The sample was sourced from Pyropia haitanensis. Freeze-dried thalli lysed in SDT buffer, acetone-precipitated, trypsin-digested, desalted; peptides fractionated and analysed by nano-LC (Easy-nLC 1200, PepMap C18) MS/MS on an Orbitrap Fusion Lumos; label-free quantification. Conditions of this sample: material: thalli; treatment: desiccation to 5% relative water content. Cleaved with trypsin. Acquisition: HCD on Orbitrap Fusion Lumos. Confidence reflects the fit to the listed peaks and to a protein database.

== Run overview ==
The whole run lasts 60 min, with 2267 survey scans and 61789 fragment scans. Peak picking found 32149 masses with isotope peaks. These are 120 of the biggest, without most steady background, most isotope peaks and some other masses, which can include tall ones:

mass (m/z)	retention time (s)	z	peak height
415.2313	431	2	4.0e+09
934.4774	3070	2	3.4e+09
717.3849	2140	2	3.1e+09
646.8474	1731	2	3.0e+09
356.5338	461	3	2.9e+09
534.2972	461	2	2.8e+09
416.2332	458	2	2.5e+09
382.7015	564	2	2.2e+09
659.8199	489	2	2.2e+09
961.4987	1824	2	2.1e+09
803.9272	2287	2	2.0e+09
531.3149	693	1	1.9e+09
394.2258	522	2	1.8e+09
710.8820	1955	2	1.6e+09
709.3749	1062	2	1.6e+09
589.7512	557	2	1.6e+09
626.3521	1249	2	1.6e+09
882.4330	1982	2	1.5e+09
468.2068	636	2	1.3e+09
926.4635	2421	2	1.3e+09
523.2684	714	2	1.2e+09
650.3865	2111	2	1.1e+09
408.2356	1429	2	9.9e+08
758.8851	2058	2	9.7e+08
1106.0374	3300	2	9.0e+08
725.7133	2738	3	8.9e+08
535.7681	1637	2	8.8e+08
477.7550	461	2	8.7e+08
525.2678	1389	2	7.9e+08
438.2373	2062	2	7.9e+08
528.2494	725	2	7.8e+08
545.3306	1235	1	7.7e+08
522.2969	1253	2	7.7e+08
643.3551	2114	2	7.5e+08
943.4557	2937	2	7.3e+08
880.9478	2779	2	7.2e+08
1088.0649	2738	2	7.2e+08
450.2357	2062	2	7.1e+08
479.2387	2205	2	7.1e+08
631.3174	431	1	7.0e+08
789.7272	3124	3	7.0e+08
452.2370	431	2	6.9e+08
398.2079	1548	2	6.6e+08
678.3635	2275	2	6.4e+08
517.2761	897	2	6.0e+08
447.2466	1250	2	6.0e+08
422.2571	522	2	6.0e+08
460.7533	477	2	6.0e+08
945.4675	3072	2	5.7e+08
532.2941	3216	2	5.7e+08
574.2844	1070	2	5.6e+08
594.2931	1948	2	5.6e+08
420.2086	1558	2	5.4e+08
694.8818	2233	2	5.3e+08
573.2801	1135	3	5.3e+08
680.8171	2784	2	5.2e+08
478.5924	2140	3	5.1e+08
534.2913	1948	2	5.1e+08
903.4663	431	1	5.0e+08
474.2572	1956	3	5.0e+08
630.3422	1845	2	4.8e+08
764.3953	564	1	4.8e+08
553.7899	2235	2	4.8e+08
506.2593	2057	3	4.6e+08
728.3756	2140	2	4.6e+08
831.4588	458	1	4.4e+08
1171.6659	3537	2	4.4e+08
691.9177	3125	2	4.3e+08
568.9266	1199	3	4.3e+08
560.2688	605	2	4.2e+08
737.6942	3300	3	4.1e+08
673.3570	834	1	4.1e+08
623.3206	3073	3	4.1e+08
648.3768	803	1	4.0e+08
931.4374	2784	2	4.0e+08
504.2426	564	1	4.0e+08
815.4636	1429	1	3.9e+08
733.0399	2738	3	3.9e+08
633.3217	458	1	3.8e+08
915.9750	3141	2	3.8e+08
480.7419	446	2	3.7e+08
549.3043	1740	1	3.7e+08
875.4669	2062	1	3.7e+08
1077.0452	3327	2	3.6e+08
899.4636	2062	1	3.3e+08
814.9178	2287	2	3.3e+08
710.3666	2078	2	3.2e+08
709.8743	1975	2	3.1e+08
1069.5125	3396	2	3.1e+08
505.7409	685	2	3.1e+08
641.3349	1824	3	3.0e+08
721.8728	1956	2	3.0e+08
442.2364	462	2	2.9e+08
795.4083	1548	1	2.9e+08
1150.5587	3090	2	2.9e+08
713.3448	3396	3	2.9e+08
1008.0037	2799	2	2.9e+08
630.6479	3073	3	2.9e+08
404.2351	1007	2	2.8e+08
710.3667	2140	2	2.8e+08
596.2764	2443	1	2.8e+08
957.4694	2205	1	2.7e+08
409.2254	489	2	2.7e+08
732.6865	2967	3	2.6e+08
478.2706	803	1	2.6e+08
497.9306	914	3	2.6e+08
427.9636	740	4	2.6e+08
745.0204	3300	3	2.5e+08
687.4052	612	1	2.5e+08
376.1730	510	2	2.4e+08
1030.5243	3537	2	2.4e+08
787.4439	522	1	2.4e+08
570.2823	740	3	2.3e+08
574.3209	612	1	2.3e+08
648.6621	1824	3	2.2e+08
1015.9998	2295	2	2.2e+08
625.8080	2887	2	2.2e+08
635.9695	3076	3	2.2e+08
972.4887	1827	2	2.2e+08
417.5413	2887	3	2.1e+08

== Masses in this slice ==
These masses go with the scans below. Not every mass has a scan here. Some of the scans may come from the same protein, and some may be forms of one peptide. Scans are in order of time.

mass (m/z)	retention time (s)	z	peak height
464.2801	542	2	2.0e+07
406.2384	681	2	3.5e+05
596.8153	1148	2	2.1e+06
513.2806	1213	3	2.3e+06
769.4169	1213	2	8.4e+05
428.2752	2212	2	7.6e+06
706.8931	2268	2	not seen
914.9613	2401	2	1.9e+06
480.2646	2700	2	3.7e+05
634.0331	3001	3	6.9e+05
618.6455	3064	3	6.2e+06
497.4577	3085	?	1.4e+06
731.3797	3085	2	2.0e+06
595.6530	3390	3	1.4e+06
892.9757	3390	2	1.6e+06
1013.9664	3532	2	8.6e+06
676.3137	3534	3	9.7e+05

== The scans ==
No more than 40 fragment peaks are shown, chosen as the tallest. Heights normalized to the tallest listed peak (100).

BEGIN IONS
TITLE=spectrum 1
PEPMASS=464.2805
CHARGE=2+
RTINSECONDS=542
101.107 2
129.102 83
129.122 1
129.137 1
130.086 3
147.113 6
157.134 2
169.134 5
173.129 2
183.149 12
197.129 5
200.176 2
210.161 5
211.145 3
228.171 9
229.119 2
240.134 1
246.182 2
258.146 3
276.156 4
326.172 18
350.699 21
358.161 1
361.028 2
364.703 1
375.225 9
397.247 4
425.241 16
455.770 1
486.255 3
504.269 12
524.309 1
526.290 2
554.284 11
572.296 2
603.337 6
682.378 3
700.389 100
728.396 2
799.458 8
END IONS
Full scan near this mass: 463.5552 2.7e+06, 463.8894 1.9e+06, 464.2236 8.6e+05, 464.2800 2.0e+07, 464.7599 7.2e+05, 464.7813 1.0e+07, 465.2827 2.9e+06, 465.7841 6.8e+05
Identified fragments:
147.113: y1
276.156: y2
375.225: y3
504.269: y4
603.337: y5
700.389: y6
350.699: y6^2+
799.458: y7
228.171: b2
129.102: y1-H2O
130.086: y1-NH3
258.146: y2-H2O
486.255: y4-H2O
682.378: y6-H2O
210.161: b2-H2O
211.145: b2-NH3
101.107: a1
200.176: a2
455.770: parent-NH3^2+
169.134: internal VP-CO
197.129: internal VP
229.119: internal VE
326.172: internal PVE
358.161: internal EVE
425.241: internal VPVE
554.284: internal PVEVE
Best hit: KVPVEVEK (confidence 0.99)
From: Uncharacterized protein (I4F81_002568, A0ACC3BQH6, Pyropia yezoensis)

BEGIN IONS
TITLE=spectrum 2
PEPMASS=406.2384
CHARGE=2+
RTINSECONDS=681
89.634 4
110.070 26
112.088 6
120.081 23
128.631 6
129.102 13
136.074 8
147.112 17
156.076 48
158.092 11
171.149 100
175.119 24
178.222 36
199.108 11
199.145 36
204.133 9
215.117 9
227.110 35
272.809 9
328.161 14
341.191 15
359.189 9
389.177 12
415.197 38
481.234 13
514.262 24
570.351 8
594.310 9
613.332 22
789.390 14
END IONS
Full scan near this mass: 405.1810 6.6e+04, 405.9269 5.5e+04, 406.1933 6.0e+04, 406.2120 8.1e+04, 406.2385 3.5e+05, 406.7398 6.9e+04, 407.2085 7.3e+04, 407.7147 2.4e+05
Identified fragments:
156.076: y1
227.110: y2
328.161: y3
415.197: y4
514.262: y5
613.332: y6
199.145: b2
171.149: a2
359.189: internal VSTA
110.070: imm. H
Best hit: VVVVSTAH (confidence 0.99)
From: Uncharacterized protein (I4F81_009152, A0ACC3C9I3, Pyropia yezoensis)

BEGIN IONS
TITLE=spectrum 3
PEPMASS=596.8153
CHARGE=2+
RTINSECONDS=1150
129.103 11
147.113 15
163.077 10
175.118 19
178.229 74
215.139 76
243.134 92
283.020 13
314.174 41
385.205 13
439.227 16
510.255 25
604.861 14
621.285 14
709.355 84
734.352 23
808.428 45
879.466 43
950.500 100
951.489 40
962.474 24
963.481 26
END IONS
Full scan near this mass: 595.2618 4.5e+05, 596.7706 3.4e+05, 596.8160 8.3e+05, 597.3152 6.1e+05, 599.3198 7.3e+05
Identified fragments: none
Best hit: no peptide assigned

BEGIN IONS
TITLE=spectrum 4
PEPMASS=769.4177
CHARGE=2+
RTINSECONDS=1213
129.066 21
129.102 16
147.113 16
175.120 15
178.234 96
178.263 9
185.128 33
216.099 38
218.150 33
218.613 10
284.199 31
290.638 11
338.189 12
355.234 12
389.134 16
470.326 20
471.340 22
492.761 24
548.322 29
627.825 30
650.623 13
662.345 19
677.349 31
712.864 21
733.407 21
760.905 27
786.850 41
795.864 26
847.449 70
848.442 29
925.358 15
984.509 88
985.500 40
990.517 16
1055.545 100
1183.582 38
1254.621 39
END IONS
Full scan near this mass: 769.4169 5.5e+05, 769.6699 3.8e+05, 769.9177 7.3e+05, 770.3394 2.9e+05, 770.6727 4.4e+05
Identified fragments:
175.120: y1
338.189: y2
548.322: y4
733.407: y6
847.449: y7
984.509: y8
492.761: y8^2+
1055.545: y9
1183.582: y10
1254.621: y11
627.825: y11^2+
677.349: y12^2+
712.864: y13^2+
185.128: b2
284.199: b3
355.234: b4
990.517: b10
760.905: parent-NH3^2+
Best hit: LAVAQAHNANPLYR (confidence 0.99)
From: Uncharacterized protein (I4F81_009152, A0ACC3C9I3, Pyropia yezoensis)

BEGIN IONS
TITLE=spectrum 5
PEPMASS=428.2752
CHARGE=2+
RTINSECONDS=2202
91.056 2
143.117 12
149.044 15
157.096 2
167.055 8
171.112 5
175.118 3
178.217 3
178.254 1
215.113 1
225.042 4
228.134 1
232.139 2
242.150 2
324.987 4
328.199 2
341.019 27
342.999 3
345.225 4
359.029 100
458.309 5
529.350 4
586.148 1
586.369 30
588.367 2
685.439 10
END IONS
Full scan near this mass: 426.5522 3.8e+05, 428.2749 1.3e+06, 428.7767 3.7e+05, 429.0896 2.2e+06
Identified fragments:
175.118: y1
232.139: y2
345.225: y3
458.309: y4
529.350: y5
586.369: y6
685.439: y7
171.112: b2
215.113: y2-NH3
328.199: y3-NH3
143.117: a2
228.134: internal VGA
242.150: internal GAI
Best hit: GLVGAIIGR (confidence 0.99)
From: Uncharacterized protein (I4F81_001487, A0ACC3BLV0, Pyropia yezoensis)

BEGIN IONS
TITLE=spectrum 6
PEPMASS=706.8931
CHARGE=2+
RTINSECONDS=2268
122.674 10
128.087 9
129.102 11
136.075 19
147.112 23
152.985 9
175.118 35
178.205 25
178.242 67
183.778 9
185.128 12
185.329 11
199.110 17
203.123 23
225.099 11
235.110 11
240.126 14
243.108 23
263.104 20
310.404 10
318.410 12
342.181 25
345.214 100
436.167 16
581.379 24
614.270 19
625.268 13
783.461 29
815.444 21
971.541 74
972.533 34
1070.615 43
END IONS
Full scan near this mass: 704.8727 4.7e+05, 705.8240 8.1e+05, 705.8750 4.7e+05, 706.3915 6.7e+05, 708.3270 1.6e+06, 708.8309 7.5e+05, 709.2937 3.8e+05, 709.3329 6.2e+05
Identified fragments:
175.118: y1
581.379: y5
783.461: y7
971.541: y9
1070.615: y10
243.108: b2
342.181: b3
225.099: b2-H2O
Best hit: QNVVGMTTPPVLR via the M+1 peak (confidence 0.99)
From: Uncharacterized protein (I4F81_005175, A0ACC3BXH8, Pyropia yezoensis)

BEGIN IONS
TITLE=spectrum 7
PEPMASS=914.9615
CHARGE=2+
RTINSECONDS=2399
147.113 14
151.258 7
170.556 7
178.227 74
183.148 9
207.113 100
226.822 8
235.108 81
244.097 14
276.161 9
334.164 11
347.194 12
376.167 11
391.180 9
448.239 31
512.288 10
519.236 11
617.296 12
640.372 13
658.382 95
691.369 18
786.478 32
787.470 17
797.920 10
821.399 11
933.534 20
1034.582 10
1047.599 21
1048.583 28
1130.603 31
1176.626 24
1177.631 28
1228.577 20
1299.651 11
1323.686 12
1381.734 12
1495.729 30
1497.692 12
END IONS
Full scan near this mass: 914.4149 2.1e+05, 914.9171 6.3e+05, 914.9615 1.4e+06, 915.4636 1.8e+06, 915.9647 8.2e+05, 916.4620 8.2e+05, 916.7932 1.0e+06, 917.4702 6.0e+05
Identified fragments:
147.113: y1
276.161: y2
347.194: y3
448.239: y4
658.382: y6
786.478: y7
933.534: y8
1047.599: y9
1176.626: y10
1323.686: y11
1495.729: y13
797.920: y14^2+
235.108: b2
640.372: y6-H2O
207.113: a2
1177.631: y10 isotope
Best hit: AYVDGFENFKPITAEK (confidence 0.99)
From: Uncharacterized protein (I4F81_009152, A0ACC3C9I3, Pyropia yezoensis)

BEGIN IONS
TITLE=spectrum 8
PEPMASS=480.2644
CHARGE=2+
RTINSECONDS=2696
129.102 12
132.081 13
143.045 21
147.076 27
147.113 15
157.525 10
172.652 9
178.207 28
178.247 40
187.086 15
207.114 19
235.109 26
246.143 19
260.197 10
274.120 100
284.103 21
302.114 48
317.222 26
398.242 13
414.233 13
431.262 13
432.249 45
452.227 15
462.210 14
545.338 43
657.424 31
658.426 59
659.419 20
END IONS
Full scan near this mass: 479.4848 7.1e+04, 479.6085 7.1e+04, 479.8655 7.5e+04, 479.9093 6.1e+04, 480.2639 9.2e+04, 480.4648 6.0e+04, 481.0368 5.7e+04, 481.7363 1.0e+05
Identified fragments:
147.113: y1
260.197: y2
317.222: y3
432.249: y4
545.338: y5
658.426: y6
302.114: b2
129.102: y1-H2O
414.233: y7-NH3^2+
284.103: b2-H2O
274.120: a2
Best hit: DWIIN[Deamidated]GIK (confidence 0.98)
From: Uncharacterized protein (I4F81_012620, A0ACC3CJ77, Pyropia yezoensis)

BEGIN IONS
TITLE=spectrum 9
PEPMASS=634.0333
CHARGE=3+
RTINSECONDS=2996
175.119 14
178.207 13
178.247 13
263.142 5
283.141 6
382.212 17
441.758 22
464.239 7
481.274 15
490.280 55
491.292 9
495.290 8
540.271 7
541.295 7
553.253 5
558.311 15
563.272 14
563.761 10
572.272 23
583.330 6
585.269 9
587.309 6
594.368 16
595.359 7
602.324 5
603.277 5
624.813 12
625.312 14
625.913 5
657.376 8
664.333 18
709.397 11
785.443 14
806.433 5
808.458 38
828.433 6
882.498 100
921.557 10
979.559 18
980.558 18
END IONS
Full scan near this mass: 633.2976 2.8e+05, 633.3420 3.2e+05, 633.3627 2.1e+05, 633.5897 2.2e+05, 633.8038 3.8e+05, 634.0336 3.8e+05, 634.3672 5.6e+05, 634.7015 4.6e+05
Identified fragments:
175.119: y1
558.311: y4
657.376: y5
785.443: y7
882.498: y8
441.758: y8^2+
979.559: y9
490.280: y9^2+
382.212: b4
481.274: b5
594.368: b6
808.458: b8
921.557: b9
541.295: y4-NH3
283.141: internal PAN
980.558: y9 isotope
Best hit: VPANVIVDLPPGAVFVHR (confidence 0.98)
From: Uncharacterized protein (I4F81_007503, A0ACC3C499, Pyropia yezoensis)

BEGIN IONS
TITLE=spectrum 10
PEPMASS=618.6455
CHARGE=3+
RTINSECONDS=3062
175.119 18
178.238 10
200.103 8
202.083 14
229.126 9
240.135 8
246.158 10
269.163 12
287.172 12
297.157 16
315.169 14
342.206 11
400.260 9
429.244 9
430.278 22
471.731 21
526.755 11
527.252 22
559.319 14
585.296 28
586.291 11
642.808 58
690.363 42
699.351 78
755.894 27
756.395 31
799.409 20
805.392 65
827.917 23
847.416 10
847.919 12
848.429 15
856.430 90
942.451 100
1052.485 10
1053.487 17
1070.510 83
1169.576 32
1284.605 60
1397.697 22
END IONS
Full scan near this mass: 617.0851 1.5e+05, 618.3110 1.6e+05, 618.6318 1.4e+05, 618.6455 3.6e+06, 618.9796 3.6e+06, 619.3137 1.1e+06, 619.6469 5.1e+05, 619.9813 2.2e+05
Identified fragments:
175.119: y1
246.158: y2
430.278: y4
559.319: y5
799.409: y14^2+
827.917: y15^2+
856.430: y16^2+
200.103: b3
229.126: y2-NH3
847.416: y16-H2O^2+
847.919: y16-NH3^2+
342.206: internal LLD
Best hit: AAGGGLLDVQHD[Methyl]M[Oxidation]EALAR (confidence 0.20); alternatively AAGGGLLD[Methyl]VQHDM[Oxidation]EALAR (confidence 0.20)
The fragments leave the site open.
From: Uncharacterized protein (I4F81_009152, A0ACC3C9I3, Pyropia yezoensis), if the peptide is right

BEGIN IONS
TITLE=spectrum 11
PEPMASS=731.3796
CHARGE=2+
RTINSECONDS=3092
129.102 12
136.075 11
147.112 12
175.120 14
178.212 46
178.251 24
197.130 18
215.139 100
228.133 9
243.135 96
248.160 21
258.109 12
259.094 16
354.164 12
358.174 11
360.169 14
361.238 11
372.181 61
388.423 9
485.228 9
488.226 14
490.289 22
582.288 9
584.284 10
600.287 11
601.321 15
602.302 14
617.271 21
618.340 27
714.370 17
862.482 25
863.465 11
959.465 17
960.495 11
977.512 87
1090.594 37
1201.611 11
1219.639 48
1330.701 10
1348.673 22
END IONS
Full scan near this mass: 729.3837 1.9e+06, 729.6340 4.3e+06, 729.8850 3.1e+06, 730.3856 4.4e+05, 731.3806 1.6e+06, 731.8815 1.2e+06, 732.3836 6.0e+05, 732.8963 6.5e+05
Identified fragments:
147.112: y1
248.160: y2
361.238: y3
490.289: y4
618.340: y5
862.482: y7
977.512: y8
1090.594: y9
1219.639: y10
1348.673: y11
243.135: b2
372.181: b3
600.287: b5
129.102: y1-H2O
601.321: y5-NH3
1201.611: y10-H2O
354.164: b3-H2O
582.288: b5-H2O
215.139: a2
258.109: internal QE
259.094: internal EE
Best hit: LEEIDMLQEITK (confidence 0.99)
From: Uncharacterized protein (I4F81_012620, A0ACC3CJ77, Pyropia yezoensis)

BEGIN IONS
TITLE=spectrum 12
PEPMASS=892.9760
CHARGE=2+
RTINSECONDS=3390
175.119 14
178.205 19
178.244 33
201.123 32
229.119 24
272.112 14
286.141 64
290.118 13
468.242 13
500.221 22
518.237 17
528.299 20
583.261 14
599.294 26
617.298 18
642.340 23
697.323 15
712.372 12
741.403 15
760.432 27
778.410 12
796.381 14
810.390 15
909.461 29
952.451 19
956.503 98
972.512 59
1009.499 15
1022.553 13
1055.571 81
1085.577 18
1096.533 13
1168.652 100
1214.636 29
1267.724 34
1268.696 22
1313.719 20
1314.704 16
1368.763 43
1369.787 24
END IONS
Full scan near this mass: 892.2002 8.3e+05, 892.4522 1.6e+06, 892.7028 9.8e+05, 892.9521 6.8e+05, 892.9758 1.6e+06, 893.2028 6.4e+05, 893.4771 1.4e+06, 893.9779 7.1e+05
Identified fragments:
528.299: y4
642.340: y5
741.403: y6
956.503: y8
1055.571: y9
1168.652: y10
1267.724: y11
1368.763: y12
229.119: b2
286.141: b3
617.298: b6
500.221: b5-H2O
599.294: b6-H2O
712.372: b7-H2O
201.123: a2
290.118: internal GMT
Best hit: DLGMTVLVSQVNHMIK (confidence 0.99)
From: Uncharacterized protein (I4F81_009152, A0ACC3C9I3, Pyropia yezoensis)

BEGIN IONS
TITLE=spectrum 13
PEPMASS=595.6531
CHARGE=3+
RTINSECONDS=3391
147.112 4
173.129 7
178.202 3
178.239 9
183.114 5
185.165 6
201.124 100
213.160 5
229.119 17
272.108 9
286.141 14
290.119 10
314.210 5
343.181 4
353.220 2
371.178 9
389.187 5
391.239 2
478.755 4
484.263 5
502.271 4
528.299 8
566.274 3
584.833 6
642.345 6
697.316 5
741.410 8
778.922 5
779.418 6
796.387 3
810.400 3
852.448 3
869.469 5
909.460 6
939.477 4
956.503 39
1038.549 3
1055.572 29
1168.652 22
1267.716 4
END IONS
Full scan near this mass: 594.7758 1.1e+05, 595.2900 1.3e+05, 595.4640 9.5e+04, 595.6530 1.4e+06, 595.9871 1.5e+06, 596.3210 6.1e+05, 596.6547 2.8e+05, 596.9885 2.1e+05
The same neutral mass as scan 12, at another charge and at about the same time. Shared peaks include that scan's b3, y4, y5, y6, y8, y9, y10 and y11.
Identified fragments:
147.112: y1
391.239: y3
528.299: y4
642.345: y5
741.410: y6
869.469: y7
956.503: y8
478.755: y8^2+
1055.572: y9
1168.652: y10
584.833: y10^2+
1267.716: y11
778.922: y14^2+
229.119: b2
286.141: b3
852.448: y7-NH3
939.477: y8-NH3
1038.549: y9-NH3
201.124: a2
185.165: internal VL-CO
213.160: internal VL
272.108: internal GMT-H2O
290.119: internal GMT
314.210: internal TVL
389.187: internal GMTV
779.418: y14^2+ isotope
Best hit: DLGMTVLVSQVNHMIK (confidence 0.99)
From: Uncharacterized protein (I4F81_009152, A0ACC3C9I3, Pyropia yezoensis)

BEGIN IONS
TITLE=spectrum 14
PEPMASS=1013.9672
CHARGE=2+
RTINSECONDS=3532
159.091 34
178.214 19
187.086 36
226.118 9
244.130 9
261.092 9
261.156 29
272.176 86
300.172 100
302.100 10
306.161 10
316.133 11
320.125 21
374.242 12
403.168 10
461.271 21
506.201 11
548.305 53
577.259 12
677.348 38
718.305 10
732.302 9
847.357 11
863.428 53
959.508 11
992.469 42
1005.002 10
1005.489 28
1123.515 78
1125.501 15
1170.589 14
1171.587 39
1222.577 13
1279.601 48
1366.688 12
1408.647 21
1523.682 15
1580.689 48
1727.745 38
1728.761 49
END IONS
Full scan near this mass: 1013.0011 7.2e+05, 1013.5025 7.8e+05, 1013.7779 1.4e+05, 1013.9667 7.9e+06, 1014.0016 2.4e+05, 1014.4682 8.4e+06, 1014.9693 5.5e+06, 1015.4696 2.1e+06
Identified fragments:
261.156: y2
374.242: y3
461.271: y4
548.305: y5
677.348: y6
863.428: y7
992.469: y8
1123.515: y9
1222.577: y10
1279.601: y11
1408.647: y12
1523.682: y13
1580.689: y14
1727.745: y15
300.172: b2
244.130: y2-NH3
272.176: a2
261.092: internal ME
302.100: internal GDE
316.133: internal EW
320.125: internal FGD
506.201: internal WFGD
159.091: imm. W
1728.761: y15 isotope
Best hit: LWFGDEGVMEWESSLNK (confidence 0.99)
From: Uncharacterized protein (I4F81_001487, A0ACC3BLV0, Pyropia yezoensis)

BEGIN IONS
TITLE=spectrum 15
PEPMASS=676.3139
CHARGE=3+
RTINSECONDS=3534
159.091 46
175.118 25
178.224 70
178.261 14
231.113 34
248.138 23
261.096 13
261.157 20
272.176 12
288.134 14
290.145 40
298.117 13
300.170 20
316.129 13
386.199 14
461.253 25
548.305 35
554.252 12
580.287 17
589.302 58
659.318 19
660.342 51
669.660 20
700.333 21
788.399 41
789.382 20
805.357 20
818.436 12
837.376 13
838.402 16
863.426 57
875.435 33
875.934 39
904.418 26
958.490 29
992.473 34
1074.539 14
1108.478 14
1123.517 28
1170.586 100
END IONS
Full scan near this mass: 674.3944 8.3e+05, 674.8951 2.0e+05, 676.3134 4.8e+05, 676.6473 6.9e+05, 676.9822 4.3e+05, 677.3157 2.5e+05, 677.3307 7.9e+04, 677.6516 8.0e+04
The same neutral mass as scan 14, at another charge and at about the same time. Recurring here: that scan's b2, y2, y5, y7, y8 and y9.
Identified fragments:
261.157: y2
548.305: y5
863.426: y7
992.473: y8
1123.517: y9
300.170: b2
805.357: b7
904.418: b8
272.176: a2
159.091: imm. W
Best hit: LWFGDEGVMEWESSLNK (confidence 0.90)
From: Uncharacterized protein (I4F81_001487, A0ACC3BLV0, Pyropia yezoensis)

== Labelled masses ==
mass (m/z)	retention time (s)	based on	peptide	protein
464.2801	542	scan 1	KVPVEVEK	Uncharacterized protein (A0ACC3BQH6)
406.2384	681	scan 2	VVVVSTAH	Uncharacterized protein (A0ACC3C9I3)
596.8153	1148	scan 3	no label	-
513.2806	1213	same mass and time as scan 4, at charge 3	LAVAQAHNANPLYR	Uncharacterized protein (A0ACC3C9I3)
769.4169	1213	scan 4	LAVAQAHNANPLYR	Uncharacterized protein (A0ACC3C9I3)
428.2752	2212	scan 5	GLVGAIIGR	Uncharacterized protein (A0ACC3BLV0)
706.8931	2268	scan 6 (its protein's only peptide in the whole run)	QNVVGMTTPPVLR via the M+1 peak	Uncharacterized protein (A0ACC3BXH8) (rests on one peptide)
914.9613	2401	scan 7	AYVDGFENFKPITAEK	Uncharacterized protein (A0ACC3C9I3)
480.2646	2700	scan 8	DWIIN[Deamidated]GIK	Uncharacterized protein (A0ACC3CJ77)
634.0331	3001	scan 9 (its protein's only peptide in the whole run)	VPANVIVDLPPGAVFVHR	Uncharacterized protein (A0ACC3C499) (rests on one peptide)
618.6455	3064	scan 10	AAGGGLLDVQHD[Methyl]M[Oxidation]EALAR (only a guess)	Uncharacterized protein (A0ACC3C9I3), if the peptide is right
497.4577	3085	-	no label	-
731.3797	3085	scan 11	LEEIDMLQEITK	Uncharacterized protein (A0ACC3CJ77)
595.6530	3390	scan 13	DLGMTVLVSQVNHMIK	Uncharacterized protein (A0ACC3C9I3)
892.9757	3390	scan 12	DLGMTVLVSQVNHMIK	Uncharacterized protein (A0ACC3C9I3)
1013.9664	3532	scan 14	LWFGDEGVMEWESSLNK	Uncharacterized protein (A0ACC3BLV0)
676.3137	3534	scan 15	LWFGDEGVMEWESSLNK	Uncharacterized protein (A0ACC3BLV0)

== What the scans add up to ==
- Scans 2, 4, 7, 12 and 13: 4 peptides of Uncharacterized protein (I4F81_009152, A0ACC3C9I3, Pyropia yezoensis). These scans cover residues 218-233, 376-405 and 481-488 of its 535 residues. Scan 10 may belong here too.
- Scans 5, 14 and 15: 2 peptides of Uncharacterized protein (I4F81_001487, A0ACC3BLV0, Pyropia yezoensis). These scans cover residues 72-80 and 171-187 of its 192 residues.
- Scans 8 and 11: 2 peptides of Uncharacterized protein (I4F81_012620, A0ACC3CJ77, Pyropia yezoensis). These scans cover residues 114-121 and 446-457 of its 520 residues.